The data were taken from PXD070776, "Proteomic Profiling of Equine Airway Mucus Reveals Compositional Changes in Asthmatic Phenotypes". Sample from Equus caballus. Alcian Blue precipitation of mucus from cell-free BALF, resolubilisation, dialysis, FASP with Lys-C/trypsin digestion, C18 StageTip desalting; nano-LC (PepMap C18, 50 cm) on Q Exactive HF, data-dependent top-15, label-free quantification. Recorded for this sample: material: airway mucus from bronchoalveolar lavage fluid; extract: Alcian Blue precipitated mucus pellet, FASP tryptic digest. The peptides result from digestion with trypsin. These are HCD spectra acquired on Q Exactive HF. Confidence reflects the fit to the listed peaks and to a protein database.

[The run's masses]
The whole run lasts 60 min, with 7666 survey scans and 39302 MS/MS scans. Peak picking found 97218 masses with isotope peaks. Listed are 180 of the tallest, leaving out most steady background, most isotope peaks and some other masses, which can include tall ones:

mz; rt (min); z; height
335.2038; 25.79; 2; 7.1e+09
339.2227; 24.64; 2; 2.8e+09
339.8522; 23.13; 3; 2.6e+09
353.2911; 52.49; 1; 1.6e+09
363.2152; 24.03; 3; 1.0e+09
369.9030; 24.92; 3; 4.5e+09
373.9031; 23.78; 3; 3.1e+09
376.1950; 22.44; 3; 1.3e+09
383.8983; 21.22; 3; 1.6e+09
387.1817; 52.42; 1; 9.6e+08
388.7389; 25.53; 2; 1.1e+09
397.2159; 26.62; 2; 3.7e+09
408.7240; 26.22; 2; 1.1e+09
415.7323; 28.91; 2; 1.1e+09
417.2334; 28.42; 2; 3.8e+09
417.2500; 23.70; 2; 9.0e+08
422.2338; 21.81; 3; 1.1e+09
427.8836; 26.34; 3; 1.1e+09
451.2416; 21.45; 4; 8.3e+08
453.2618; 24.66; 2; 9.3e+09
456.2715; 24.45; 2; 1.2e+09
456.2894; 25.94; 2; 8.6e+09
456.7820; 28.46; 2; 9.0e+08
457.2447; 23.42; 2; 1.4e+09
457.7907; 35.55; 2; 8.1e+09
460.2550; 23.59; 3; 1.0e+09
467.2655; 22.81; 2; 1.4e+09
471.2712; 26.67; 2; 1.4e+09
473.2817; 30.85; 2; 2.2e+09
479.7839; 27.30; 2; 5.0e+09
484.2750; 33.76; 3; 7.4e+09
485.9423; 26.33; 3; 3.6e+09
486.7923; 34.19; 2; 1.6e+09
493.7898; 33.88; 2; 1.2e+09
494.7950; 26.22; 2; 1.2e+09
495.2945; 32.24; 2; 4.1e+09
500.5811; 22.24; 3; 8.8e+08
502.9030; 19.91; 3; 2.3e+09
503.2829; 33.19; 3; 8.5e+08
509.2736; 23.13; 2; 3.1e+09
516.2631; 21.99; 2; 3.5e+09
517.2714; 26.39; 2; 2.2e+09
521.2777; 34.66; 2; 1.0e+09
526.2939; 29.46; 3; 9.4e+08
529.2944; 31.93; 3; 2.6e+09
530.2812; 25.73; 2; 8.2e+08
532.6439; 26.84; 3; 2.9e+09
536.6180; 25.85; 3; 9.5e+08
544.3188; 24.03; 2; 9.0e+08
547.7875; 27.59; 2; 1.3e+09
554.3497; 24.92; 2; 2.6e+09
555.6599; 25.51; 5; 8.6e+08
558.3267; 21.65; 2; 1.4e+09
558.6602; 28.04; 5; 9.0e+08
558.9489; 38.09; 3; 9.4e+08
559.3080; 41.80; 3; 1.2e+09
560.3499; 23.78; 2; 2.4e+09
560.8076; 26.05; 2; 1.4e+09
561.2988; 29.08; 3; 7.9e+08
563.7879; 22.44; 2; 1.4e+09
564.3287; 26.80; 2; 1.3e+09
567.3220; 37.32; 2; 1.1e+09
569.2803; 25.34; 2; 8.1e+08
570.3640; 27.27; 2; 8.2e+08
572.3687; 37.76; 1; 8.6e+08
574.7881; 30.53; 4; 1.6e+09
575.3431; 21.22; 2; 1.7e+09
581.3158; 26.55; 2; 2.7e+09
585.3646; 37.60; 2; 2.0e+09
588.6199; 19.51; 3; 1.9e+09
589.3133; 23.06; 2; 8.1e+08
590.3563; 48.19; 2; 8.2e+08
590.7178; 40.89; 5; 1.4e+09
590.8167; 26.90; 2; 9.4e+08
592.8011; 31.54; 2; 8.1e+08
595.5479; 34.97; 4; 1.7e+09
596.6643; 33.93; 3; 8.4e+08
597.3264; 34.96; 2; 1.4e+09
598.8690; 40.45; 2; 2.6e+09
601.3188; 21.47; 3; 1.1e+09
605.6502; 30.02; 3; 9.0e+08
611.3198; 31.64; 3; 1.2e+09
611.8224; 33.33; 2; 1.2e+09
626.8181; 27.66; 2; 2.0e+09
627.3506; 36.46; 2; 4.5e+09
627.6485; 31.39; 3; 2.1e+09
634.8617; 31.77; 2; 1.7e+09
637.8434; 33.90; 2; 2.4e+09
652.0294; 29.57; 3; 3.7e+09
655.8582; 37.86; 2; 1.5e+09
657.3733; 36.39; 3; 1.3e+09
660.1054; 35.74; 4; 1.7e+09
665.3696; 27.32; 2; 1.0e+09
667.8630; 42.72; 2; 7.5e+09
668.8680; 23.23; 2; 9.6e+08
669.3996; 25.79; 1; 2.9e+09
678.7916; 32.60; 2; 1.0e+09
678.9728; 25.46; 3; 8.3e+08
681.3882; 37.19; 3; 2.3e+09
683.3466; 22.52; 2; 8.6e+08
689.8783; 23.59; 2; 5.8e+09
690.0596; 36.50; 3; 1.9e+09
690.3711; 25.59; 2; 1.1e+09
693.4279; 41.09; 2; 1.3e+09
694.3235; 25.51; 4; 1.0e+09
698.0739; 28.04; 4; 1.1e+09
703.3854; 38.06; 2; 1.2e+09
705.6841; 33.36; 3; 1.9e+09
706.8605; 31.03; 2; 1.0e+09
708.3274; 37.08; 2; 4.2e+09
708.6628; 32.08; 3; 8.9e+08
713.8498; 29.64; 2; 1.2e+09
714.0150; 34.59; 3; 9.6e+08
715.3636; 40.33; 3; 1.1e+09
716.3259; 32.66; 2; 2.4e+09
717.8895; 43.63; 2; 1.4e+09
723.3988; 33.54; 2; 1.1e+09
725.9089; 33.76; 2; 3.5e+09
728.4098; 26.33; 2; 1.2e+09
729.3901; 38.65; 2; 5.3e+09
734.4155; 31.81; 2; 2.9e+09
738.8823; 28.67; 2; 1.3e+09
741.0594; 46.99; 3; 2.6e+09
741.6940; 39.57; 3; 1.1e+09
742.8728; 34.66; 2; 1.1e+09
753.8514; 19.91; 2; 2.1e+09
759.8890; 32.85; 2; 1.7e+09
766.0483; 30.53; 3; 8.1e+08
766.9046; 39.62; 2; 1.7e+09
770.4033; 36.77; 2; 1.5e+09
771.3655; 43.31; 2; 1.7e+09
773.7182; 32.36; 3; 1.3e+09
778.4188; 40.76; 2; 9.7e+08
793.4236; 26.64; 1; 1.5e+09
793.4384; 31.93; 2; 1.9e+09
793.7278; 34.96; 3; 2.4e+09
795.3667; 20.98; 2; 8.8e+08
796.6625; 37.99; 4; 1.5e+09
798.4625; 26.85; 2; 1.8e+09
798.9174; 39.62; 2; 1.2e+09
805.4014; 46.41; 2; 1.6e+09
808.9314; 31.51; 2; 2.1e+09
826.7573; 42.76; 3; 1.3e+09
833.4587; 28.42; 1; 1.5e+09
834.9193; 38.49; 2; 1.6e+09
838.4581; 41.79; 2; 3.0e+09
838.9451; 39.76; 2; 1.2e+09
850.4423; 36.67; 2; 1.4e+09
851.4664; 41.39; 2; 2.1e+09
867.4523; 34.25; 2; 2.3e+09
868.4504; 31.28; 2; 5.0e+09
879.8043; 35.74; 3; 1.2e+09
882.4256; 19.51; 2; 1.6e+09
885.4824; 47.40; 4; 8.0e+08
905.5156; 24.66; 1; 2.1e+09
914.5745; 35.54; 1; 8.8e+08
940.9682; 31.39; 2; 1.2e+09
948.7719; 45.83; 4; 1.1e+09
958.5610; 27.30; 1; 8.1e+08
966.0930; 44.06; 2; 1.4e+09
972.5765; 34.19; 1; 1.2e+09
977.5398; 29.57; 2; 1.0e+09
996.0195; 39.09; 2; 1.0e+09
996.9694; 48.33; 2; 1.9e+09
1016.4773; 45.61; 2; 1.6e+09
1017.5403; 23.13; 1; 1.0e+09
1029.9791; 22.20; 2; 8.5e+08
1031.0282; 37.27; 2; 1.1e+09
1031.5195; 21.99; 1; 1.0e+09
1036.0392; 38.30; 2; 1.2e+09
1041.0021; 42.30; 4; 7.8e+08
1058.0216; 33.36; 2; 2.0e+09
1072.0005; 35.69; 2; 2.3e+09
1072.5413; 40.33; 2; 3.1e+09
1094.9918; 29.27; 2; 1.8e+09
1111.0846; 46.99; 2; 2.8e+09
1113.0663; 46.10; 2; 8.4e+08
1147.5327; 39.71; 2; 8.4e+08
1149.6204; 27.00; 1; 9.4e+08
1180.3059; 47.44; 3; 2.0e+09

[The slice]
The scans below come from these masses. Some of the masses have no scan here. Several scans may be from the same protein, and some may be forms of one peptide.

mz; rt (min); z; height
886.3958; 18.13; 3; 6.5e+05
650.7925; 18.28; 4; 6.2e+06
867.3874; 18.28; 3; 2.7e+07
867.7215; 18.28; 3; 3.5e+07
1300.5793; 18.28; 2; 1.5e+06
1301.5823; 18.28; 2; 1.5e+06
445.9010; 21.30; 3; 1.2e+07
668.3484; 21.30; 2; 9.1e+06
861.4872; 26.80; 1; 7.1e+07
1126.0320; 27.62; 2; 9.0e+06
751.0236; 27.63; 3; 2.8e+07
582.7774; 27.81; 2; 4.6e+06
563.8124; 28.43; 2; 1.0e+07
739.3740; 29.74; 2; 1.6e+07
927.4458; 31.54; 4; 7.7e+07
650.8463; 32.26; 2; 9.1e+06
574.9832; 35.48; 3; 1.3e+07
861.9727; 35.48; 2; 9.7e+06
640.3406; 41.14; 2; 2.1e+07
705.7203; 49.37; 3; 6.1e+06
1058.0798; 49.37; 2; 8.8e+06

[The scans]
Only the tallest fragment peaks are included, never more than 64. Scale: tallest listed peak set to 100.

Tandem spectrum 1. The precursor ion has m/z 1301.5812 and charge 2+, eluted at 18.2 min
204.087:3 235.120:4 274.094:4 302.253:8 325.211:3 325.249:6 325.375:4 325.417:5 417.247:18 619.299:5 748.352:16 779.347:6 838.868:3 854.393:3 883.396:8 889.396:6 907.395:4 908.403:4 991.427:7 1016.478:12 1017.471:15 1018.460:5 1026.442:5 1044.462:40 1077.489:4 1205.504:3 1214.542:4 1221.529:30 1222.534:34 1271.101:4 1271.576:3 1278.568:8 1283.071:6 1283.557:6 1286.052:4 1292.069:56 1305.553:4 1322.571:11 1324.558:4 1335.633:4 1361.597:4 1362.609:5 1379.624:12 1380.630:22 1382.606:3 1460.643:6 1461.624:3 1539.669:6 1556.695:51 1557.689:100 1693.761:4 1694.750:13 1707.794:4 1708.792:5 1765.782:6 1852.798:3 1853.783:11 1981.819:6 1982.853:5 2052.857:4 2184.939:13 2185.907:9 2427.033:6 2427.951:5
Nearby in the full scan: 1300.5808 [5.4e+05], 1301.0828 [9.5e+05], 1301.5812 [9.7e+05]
ID: SSSSVTASEAHPHTPSSSDESDLER via the M+2 peak [fairly confident, 90%]
Protein: Vasodilator-stimulated phosphoprotein (VASP, F6VZY5)
Interpreted peaks:
internal-HP 235.120
y3 417.247
y5 619.299
y6 748.352
y15-NH3 2+ 838.868
b10-H2O 889.396
b10 907.395
b10 M+1 908.403
b20 2+ 991.427
y19 2+ 1026.442
b11 1044.462
y11 1221.529
y11 M+1 1222.534
b13 1278.568
precursor-NH3 2+ 1292.069
y12-NH3 1305.553
y12 1322.571
b14-H2O 1361.597
b14-H2O M+1 1362.609
b14 1379.624
b14 M+1 1380.630
y14-NH3 1539.669
y14 1556.695
y14 M+1 1557.689
y15 1693.761
y15 M+1 1694.750
b19 1852.798
b20 1981.819

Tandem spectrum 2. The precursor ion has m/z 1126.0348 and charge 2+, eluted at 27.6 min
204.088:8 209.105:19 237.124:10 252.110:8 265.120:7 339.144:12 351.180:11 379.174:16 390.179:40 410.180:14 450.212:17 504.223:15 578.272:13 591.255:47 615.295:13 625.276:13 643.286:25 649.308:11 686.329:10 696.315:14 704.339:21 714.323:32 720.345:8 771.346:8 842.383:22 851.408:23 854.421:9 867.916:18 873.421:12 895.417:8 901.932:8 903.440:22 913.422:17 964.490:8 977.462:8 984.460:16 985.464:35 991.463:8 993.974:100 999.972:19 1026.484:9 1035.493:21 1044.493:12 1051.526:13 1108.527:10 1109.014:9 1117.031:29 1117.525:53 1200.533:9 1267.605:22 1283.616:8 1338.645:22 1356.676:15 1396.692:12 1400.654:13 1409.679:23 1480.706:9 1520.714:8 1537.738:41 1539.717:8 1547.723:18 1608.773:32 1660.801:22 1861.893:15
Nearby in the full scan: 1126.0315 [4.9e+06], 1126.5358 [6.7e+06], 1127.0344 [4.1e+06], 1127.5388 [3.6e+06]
ID: YTPSGHAGAAASESLFISNHAY [confident, 99%]
Protein: Fructose-bisphosphate aldolase (ALDOA, A0A3Q2L254)
Interpreted peaks:
internal-HA 209.105
a2 237.124
internal-NH 252.110
b2 265.120
internal-SNH 339.144
internal-PSGH 379.174
y3 390.179
internal-SNHA 410.180
internal-PSGHA 450.212
y4 504.223
y5 591.255
a6 615.295
b6-H2O 625.276
b6 643.286
y6-H2O 686.329
b7-H2O 696.315
y6 704.339
b7 714.323
b8 771.346
b9 842.383
y7 851.408
y17 2+ 873.421
b10-H2O 895.417
y18 2+ 901.932
b10 913.422
y8 964.490
b11 984.460
y20-NH3 2+ 985.464
b20-NH3 2+ 991.463
y20 2+ 993.974
b20 2+ 999.972
b21-H2O 2+ 1026.484
b21 2+ 1035.493
y21 2+ 1044.493
y9 1051.526
precursor-H2O 2+ 1117.031
precursor-NH3 2+ 1117.525
b13 1200.533
y11 1267.605
y12 1338.645
b15 1400.654
y13 1409.679
y14 1480.706
y15-NH3 1520.714
y15 1537.738
b16 1547.723
y16 1608.773
b17 1660.801
b19 1861.893

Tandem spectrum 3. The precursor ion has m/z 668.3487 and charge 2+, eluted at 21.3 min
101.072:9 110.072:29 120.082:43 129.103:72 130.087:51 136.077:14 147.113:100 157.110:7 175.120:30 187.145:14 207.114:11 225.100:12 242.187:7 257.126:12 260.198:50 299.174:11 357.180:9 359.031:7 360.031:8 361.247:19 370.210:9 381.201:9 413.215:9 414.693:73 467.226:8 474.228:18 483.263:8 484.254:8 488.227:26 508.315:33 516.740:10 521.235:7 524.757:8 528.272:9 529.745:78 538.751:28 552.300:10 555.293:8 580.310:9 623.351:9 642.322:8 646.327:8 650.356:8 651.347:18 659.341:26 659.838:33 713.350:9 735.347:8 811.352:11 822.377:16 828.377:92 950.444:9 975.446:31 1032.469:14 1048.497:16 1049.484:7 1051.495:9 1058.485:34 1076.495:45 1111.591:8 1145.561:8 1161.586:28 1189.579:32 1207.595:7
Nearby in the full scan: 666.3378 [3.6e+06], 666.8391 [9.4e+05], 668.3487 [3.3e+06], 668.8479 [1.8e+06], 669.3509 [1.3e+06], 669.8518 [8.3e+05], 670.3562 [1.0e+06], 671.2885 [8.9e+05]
ID: RSHFNADFTLK [confident, 99%]
Protein: Complement component C9 (C9, P48770)
Interpreted peaks:
immonium H 110.072
immonium F 120.082
y1-H2O 129.103
y1-NH3 130.087
y1 147.113
internal-SH 225.100
y2-H2O 242.187
y2 260.198
b6 2+ 357.180
y3 361.247
b3 381.201
b7 2+ 414.693
b8 2+ 488.227
y4 508.315
b4 528.272
b9-H2O 2+ 529.745
b9 2+ 538.751
precursor-H2O 2+ 659.341
precursor-NH3 2+ 659.838
b6 713.350
b7-NH3 811.352
b7 828.377
b8 975.446
a9 1048.497
b9-H2O 1058.485
b9 1076.495
a10 1161.586
b10 1189.579

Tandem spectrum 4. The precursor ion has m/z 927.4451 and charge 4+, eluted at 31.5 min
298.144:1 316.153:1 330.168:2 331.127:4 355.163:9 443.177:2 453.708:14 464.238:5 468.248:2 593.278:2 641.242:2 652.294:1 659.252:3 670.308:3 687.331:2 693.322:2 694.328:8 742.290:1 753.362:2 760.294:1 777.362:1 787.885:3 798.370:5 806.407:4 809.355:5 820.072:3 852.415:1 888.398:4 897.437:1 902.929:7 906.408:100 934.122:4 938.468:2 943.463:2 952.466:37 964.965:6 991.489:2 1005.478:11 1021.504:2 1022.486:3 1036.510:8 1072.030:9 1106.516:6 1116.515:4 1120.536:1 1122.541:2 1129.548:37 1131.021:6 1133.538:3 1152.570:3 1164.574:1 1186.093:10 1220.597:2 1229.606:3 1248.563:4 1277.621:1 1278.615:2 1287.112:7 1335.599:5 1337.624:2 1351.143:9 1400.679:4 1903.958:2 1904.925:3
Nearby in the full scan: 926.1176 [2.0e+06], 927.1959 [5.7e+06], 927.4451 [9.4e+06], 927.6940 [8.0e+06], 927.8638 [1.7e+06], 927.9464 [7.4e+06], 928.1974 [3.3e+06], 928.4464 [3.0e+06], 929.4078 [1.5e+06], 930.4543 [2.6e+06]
ID: unassigned

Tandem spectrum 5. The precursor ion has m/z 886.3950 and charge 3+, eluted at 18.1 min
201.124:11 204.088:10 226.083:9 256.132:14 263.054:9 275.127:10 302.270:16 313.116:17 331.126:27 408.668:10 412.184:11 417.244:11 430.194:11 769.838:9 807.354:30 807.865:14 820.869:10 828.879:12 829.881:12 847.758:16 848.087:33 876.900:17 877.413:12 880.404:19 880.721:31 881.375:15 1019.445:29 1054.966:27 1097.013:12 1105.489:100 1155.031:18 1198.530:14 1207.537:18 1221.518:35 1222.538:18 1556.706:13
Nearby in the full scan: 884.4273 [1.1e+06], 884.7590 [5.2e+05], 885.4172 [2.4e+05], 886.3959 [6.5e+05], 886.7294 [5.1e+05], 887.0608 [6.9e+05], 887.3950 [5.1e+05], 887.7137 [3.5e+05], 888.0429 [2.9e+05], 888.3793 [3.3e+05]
ID: SSSSVTASEAHPH[+57.0215]TPSSSDESDLER [doubtful, 35%]
Protein: Vasodilator-stimulated phosphoprotein (VASP, F6VZY5), if the peptide is right
Interpreted peaks:
internal-VT 201.124
b4-H2O 331.126
y3 417.244
b5-H2O 430.194
y14 2+ 807.354
precursor-H2O 3+ 880.404
precursor-NH3 3+ 880.721
y18 2+ 1019.445
y19 2+ 1054.966
y20 2+ 1105.489
y21 2+ 1155.031
y22 2+ 1198.530
y11 1221.518

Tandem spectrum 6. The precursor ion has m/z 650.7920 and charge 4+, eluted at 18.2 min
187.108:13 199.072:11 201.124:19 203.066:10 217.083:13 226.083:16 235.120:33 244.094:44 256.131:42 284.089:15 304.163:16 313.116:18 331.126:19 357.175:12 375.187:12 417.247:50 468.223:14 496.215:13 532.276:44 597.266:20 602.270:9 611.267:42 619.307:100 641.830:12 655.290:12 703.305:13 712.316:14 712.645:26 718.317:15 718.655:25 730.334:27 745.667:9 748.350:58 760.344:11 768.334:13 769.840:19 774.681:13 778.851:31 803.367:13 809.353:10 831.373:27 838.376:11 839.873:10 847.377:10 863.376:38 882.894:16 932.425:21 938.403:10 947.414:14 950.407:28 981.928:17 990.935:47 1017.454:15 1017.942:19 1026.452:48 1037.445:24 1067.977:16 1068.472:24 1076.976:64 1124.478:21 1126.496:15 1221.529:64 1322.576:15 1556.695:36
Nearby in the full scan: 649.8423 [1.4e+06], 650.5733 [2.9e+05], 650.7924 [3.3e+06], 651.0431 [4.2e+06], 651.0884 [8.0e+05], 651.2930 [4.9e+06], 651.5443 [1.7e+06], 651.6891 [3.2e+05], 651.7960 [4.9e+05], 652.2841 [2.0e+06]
ID: SSSSVTASEAHPHTPSSSDESDLER [confident, 99%]
Protein: Vasodilator-stimulated phosphoprotein (VASP, F6VZY5)
Interpreted peaks:
internal-SV 187.108
internal-SE-H2O 199.072
internal-VT 201.124
internal-SD 203.066
internal-SE 217.083
internal-HP 235.120
b3-H2O 244.094
y2 304.163
b4-H2O 331.126
internal-SSVT 375.187
y3 417.247
y4 532.276
y11 2+ 611.267
y5 619.307
y20 3+ 718.317
y20 3+ M+1 718.655
y6-H2O 730.334
y6 748.350
y14-H2O 2+ 769.840
y14 2+ 778.851
b24 3+ 809.353
y24 3+ 838.376
y15 2+ 847.377
y7 863.376
y16 2+ 882.894
y17-H2O 2+ 938.403
y17 2+ 947.414
y8 950.407
y18-H2O 2+ 981.928
y18 2+ 990.935
y19-H2O 2+ 1017.454
y19-NH3 2+ 1017.942
y19 2+ 1026.452
y9 1037.445
y20-H2O 2+ 1067.977
y20-NH3 2+ 1068.472
y20 2+ 1076.976
y10 1124.478
y11 1221.529
y12 1322.576
y14 1556.695

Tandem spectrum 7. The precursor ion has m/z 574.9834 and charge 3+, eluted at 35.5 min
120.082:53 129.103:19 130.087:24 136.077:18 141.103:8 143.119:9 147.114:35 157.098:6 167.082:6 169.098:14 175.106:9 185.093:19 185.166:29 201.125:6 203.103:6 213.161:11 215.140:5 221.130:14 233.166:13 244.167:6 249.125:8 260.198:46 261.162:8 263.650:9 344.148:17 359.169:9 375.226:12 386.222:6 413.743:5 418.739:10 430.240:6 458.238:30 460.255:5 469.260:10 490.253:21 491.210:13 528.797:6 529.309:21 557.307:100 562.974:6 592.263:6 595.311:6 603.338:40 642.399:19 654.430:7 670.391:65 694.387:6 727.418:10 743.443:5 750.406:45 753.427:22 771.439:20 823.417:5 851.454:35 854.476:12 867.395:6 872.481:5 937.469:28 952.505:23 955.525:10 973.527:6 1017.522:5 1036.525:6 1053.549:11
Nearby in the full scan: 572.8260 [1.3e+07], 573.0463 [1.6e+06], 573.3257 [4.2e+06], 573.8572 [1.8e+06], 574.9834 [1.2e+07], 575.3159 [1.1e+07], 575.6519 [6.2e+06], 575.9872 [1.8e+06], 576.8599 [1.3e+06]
ID: SRDVVLTTTFLDDIK [confident, 99%]
Protein: Complement component C9 (C9, P48770)
Interpreted peaks:
immonium F 120.082
y1-H2O 129.103
y1-NH3 130.087
y1 147.114
internal-TT-CO 175.106
internal-TT-H2O 185.093
internal-VL-CO 185.166
internal-TT 203.103
internal-VL 213.161
internal-LT 215.140
internal-TF-CO 221.130
internal-FL-CO 233.166
internal-TF 249.125
y2 260.198
internal-FL 261.162
internal-LDD 344.148
b3 359.169
y3 375.226
b7 2+ 386.222
a4 430.240
b4 458.238
y4 490.253
a5 529.309
b5 557.307
y5 603.338
a6 642.399
b6 670.391
a7 743.443
y6 750.406
b7-H2O 753.427
b7 771.439
y7 851.454
b8-H2O 854.476
b8 872.481
y8 952.505
b9-H2O 955.525
b9 973.527
y9-NH3 1036.525
y9 1053.549

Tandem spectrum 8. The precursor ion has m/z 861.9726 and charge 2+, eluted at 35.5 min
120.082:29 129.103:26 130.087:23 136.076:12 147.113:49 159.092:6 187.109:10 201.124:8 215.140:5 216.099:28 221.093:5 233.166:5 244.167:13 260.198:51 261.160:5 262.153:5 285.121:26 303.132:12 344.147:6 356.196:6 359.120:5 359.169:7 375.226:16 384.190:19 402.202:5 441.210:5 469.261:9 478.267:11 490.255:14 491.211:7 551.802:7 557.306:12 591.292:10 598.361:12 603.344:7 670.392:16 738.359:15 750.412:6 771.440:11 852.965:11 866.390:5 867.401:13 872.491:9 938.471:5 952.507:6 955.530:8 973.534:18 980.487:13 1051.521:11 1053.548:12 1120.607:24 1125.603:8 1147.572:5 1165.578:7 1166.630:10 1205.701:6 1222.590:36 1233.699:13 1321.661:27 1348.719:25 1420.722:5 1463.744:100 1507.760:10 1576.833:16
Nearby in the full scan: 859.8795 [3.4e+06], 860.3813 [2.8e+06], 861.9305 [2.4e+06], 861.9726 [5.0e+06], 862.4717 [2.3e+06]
The same neutral mass as scan 7, at another charge and at about the same time. Shared peaks include that scan's y1, y2, y3, y4, y5, y6, y8 and y9.
ID: SRDVVLTTTFLDDIK [confident, 99%]
Protein: Complement component C9 (C9, P48770)
Interpreted peaks:
immonium F 120.082
y1-H2O 129.103
y1-NH3 130.087
y1 147.113
internal-LT 215.140
internal-FL-CO 233.166
y2 260.198
internal-FL 261.160
internal-LDD 344.147
b3 359.169
y3 375.226
b4-NH3 441.210
b9-H2O 2+ 478.267
y4 490.255
b10-H2O 2+ 551.802
b5 557.306
y5 603.344
b6 670.392
y6 750.412
b7 771.440
precursor-H2O 2+ 852.965
b8 872.491
y8 952.507
b9-H2O 955.530
b9 973.534
y9 1053.548
b10 1120.607
y10 1166.630
a11 1205.701
b11 1233.699
b12 1348.719
b13 1463.744
b14 1576.833
Further peaks fit a co-eluting peptide: SQSVVGNALEFGNSWK/2 at m/z 861.93, with b2 216.099, b3 303.132, b4 402.202, y5 591.292, y6 738.359, y7 867.401, y8 980.487, y9 1051.521, y10 1165.578, y11 1222.590, y12 1321.661, y13 1420.722, y14 1507.760

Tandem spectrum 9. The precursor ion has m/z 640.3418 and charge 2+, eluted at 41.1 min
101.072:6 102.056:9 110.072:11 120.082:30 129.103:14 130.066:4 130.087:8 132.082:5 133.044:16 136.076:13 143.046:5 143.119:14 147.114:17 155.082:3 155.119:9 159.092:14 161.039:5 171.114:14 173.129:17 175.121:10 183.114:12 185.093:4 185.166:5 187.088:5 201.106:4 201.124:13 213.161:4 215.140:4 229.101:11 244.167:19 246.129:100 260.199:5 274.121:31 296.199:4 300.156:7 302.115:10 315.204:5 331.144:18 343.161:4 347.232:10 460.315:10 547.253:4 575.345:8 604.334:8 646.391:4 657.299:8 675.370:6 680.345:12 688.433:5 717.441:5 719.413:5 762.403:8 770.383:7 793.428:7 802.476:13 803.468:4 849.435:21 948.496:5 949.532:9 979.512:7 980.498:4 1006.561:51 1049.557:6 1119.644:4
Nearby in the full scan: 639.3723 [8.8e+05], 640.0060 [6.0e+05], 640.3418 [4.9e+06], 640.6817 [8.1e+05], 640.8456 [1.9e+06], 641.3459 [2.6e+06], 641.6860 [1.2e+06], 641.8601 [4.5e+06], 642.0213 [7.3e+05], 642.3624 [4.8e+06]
ID: C[+57.0215]LGFNLDLSLK [confident, 99%]
Protein: Complement component C9 (C9, P48770)
Interpreted peaks:
immonium F 120.082
y1-H2O 129.103
y1-NH3 130.087
a1 133.044
internal-LG-CO 143.119
y1 147.114
internal-LG 171.114
internal-LS-CO 173.129
internal-LS-H2O 183.114
internal-LS 201.124
a2 246.129
y2 260.199
b2 274.121
b3 331.144
internal-NLD 343.161
y3 347.232
y4 460.315
y5 575.345
y6 688.433
y7 802.476
y8 949.532
y9 1006.561
y10 1119.644

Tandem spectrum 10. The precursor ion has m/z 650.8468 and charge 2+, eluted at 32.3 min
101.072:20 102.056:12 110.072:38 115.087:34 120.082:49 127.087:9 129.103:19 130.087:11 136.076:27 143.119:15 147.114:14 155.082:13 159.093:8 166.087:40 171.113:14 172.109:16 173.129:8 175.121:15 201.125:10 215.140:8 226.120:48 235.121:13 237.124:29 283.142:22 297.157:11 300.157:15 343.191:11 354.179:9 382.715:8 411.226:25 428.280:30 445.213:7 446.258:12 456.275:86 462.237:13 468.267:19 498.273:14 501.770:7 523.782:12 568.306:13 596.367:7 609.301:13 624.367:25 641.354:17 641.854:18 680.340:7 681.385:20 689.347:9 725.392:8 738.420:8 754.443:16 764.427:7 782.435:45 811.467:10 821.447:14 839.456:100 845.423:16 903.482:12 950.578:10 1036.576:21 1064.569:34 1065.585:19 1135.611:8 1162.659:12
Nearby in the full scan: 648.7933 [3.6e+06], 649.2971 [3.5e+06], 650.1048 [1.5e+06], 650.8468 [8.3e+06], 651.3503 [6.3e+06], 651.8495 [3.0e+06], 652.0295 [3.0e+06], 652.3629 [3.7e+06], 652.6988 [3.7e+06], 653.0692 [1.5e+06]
ID: RWLPAGTGPQAF [confident, 99%]
Protein: Vasodilator-stimulated phosphoprotein (VASP, F6VZY5)
Interpreted peaks:
immonium Q 101.072
immonium F 120.082
internal-GP-CO 127.087
internal-GP 155.082
immonium W 159.093
y1 166.087
internal-PQ 226.120
y2 237.124
internal-GPQ 283.142
internal-PQA 297.157
b2 343.191
internal-GPQA 354.179
b7-H2O 2+ 382.715
b8-H2O 2+ 411.226
a3 428.280
y4-NH3 445.213
b3 456.275
y4 462.237
internal-WLPA 468.267
b10-H2O 2+ 523.782
b11 2+ 568.306
a5 596.367
b5 624.367
b6 681.385
a7 754.443
b7-H2O 764.427
b7 782.435
a8 811.467
b8-H2O 821.447
b8 839.456
y9 845.423
a10 1036.576
b10 1064.569
b11 1135.611

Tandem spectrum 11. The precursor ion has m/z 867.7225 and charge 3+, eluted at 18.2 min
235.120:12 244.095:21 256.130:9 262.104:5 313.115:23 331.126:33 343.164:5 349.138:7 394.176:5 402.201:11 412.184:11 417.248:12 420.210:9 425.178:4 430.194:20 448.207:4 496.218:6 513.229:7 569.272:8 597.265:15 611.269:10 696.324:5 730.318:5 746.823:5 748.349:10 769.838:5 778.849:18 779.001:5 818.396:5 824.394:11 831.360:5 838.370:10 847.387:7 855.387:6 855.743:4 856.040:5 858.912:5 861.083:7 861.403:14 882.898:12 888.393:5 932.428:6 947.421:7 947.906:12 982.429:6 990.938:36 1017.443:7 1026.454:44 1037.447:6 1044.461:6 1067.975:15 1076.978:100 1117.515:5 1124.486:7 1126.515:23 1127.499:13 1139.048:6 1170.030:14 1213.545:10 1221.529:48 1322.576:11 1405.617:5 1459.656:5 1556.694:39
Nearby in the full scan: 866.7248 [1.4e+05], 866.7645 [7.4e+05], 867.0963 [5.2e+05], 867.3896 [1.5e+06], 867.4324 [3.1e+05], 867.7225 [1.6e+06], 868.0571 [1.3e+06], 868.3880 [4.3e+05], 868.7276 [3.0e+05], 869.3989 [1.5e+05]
ID: SSSSVTASEAHPHTPSSSDESDLER via the M+1 peak [confident, 99%]
Protein: Vasodilator-stimulated phosphoprotein (VASP, F6VZY5)
Interpreted peaks:
internal-HP 235.120
b3-H2O 244.095
b3 262.104
b4-H2O 331.126
b4 349.138
y3 417.248
a5 420.210
internal-SEAH 425.178
b5-H2O 430.194
b5 448.207
y11 2+ 611.269
y13 2+ 730.318
y6 748.349
y14-H2O 2+ 769.838
y14 2+ 778.849
y15-H2O 2+ 838.370
y15 2+ 847.387
y16 2+ 882.898
y17 2+ 947.421
b20-H2O 2+ 982.429
y18 2+ 990.938
y19-H2O 2+ 1017.443
y19 2+ 1026.454
y9 1037.447
b11 1044.461
y20-H2O 2+ 1067.975
y20 2+ 1076.978
y21-H2O 2+ 1117.515
y10 1124.486
y21 2+ 1126.515
y22 2+ 1170.030
y23 2+ 1213.545
y11 1221.529
y12 1322.576
y14 1556.694

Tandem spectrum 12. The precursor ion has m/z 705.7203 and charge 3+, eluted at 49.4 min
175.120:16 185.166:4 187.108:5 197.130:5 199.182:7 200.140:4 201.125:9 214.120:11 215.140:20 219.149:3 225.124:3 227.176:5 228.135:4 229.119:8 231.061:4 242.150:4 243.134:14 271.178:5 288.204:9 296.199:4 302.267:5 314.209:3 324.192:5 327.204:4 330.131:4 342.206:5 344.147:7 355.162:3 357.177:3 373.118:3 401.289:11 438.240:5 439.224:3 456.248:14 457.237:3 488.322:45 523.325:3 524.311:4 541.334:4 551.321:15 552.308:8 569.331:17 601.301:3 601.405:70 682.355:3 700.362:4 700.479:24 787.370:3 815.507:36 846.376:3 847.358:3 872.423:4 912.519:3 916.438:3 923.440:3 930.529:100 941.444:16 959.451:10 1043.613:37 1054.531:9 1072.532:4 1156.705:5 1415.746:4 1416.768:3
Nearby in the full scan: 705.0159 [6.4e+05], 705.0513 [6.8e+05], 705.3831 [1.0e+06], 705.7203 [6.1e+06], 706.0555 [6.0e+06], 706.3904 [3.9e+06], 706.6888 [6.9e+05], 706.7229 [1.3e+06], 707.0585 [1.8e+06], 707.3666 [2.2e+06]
ID: EIVNIMDGSLIDDVISLIR [confident, 99%]
Protein: Complement component C9 (C9, P48770)
Interpreted peaks:
y1 175.120
internal-LI-CO 199.182
internal-NI-CO 200.140
internal-SL 201.125
internal-VN 214.120
a2 215.140
b2-H2O 225.124
internal-LI 227.176
internal-NI 228.135
internal-ID 229.119
internal-DD 231.061
b2 243.134
y2-NH3 271.178
y2 288.204
a3 314.209
b3-H2O 324.192
internal-IVN 327.204
internal-DDV 330.131
b3 342.206
internal-IDD 344.147
y3 401.289
b4-H2O 438.240
b4-NH3 439.224
b4 456.248
y4 488.322
a5 541.334
b5-H2O 551.321
b5-NH3 552.308
b5 569.331
y5 601.405
b6-H2O 682.355
y6 700.479
y7 815.507
b8 872.423
y8-H2O 912.519
y8 930.529
b9-H2O 941.444
b9 959.451
y9 1043.613
b10-H2O 1054.531
b10 1072.532
y10 1156.705

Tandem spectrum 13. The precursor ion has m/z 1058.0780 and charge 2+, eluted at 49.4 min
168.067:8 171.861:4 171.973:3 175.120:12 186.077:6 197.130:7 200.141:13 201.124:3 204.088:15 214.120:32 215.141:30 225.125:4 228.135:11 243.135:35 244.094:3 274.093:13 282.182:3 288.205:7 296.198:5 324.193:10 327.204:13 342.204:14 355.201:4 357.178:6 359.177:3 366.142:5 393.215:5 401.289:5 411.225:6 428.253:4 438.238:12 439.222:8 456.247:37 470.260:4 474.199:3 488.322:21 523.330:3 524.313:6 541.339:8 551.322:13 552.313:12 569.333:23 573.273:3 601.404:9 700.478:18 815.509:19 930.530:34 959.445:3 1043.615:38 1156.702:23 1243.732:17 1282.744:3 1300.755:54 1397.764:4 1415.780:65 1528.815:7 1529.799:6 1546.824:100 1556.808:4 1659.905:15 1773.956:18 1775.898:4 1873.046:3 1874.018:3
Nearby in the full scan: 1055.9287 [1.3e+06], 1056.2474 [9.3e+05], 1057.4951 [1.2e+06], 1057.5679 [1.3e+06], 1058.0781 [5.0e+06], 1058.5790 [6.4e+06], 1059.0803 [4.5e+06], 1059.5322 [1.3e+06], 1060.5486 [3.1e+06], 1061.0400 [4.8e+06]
The same neutral mass as scan 12, in a different charge state and at about the same time. Recurring here: that scan's y3, y4, y5, y6, y7, y8, y9 and y10.
ID: EIVNIMDGSLIDDVISLIR [confident, 99%]
Protein: Complement component C9 (C9, P48770)
Interpreted peaks:
y1 175.120
internal-NI-CO 200.141
internal-SL 201.124
internal-VN 214.120
a2 215.141
b2-H2O 225.125
internal-NI 228.135
b2 243.135
y2 288.205
b3-H2O 324.193
internal-IVN 327.204
b3 342.204
internal-NIM 359.177
y3 401.289
a4 428.253
b4-H2O 438.238
b4-NH3 439.222
b4 456.247
y4 488.322
a5 541.339
b5-H2O 551.322
b5 569.333
y5 601.404
y6 700.478
y7 815.509
y8 930.530
y9 1043.615
y10 1156.702
y11 1243.732
y12-H2O 1282.744
y12 1300.755
y13-H2O 1397.764
y13 1415.780
y14-H2O 1528.815
y14-NH3 1529.799
y14 1546.824
y15 1659.905
y16 1773.956

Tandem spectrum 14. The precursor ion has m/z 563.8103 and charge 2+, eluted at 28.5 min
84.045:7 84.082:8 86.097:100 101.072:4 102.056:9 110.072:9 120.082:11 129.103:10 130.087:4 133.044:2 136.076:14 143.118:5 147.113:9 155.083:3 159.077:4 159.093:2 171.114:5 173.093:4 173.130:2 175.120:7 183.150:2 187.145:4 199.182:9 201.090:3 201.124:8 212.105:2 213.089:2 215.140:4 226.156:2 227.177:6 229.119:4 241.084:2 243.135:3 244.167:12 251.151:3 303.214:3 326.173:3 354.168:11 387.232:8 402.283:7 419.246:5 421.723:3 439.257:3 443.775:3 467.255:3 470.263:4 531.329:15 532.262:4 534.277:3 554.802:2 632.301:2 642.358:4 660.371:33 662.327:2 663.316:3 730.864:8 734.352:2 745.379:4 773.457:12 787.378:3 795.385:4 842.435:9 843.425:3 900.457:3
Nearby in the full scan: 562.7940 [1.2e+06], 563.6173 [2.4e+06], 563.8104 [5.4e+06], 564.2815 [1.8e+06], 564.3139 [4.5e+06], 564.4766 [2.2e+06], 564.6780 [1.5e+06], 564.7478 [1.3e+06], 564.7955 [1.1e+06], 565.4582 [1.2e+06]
ID: [-17.0265]-QELLEEVRK [confident, 99%]
Protein: Vasodilator-stimulated phosphoprotein (VASP, F6VZY5)
Interpreted peaks:
a1 84.045
immonium K-NH3 84.082
immonium L/I 86.097
immonium Q 101.072
immonium E 102.056
y1-H2O 129.103
y1-NH3 130.087
y1 147.113
internal-LL-CO 199.182
internal-EV-CO 201.124
a2 213.089
internal-EL-CO 215.140
internal-LL 227.177
internal-EV 229.119
b2 241.084
internal-EL 243.135
y2 303.214
a3 326.173
b3 354.168
y6 2+ 387.232
y3 402.283
a4 439.257
y7 2+ 443.775
b4 467.255
y4 531.329
precursor-H2O 2+ 554.802
y5-H2O 642.358
y5 660.371
y6 773.457

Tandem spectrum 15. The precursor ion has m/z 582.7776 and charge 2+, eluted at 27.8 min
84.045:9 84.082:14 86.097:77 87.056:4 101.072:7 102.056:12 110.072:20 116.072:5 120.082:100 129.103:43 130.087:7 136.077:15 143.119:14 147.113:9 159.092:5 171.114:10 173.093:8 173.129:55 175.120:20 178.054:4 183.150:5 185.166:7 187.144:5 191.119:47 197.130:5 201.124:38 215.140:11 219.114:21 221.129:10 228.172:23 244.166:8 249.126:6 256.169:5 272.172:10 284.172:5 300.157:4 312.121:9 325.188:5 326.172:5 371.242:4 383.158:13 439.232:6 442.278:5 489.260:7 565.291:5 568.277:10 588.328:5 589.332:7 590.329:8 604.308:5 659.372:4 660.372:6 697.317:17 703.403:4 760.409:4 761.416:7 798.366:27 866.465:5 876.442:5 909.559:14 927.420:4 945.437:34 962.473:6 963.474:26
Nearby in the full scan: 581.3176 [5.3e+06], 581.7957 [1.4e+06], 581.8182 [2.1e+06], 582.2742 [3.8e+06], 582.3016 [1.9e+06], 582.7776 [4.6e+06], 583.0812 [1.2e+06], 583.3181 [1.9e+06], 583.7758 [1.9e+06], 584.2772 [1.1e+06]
ID: AFFTEEYTR via the M+1 peak [confident, 99%]
Protein: Dedicator of cytokinesis 2 (DOCK2, F7B7Q0)
Interpreted peaks:
immonium E-H2O 84.045
immonium E 102.056
immonium F 120.082
immonium Y 136.077
y1 175.120
a2 191.119
b2 219.114
y3 439.232
y4 568.277
y5 697.317
y6 798.366
y7-H2O 927.420
y7 945.437

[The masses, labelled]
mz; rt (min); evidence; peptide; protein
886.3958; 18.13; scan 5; SSSSVTASEAHPH[+57.0215]TPSSSDESDLER (only a guess); VASP, if the peptide is right
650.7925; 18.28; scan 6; SSSSVTASEAHPHTPSSSDESDLER; VASP
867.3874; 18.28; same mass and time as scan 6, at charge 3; SSSSVTASEAHPHTPSSSDESDLER; VASP
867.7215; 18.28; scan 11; SSSSVTASEAHPHTPSSSDESDLER via the M+1 peak; VASP
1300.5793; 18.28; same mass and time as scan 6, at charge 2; SSSSVTASEAHPHTPSSSDESDLER; VASP
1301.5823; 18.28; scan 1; SSSSVTASEAHPHTPSSSDESDLER via the M+2 peak; VASP
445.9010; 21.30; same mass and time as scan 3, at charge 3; RSHFNADFTLK; C9
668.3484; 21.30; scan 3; RSHFNADFTLK; C9
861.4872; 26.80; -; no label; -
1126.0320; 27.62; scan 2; YTPSGHAGAAASESLFISNHAY; ALDOA
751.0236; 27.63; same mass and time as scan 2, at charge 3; YTPSGHAGAAASESLFISNHAY; ALDOA
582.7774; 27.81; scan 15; AFFTEEYTR via the M+1 peak; DOCK2
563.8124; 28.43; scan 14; [-17.0265]-QELLEEVRK; VASP
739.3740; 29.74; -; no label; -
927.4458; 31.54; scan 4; no label; -
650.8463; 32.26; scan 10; RWLPAGTGPQAF; VASP
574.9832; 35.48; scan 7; SRDVVLTTTFLDDIK; C9
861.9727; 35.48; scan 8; SRDVVLTTTFLDDIK; C9
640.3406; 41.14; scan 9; C[+57.0215]LGFNLDLSLK; C9
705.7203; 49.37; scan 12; EIVNIMDGSLIDDVISLIR; C9
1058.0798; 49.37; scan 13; EIVNIMDGSLIDDVISLIR; C9

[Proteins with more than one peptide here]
- Scans 1, 6, 10, 11 and 14: 3 peptides of Vasodilator-stimulated phosphoprotein (VASP, F6VZY5). These scans cover residues 22-33, 327-351 and 354-362 of its 385 residues. Scan 5 may belong here too.
- Scans 3, 7, 8, 9, 12 and 13: 4 peptides of Complement component C9 (C9, P48770). These scans cover residues 232-242, 310-324, 380-390 and 411-429 of its 547 residues.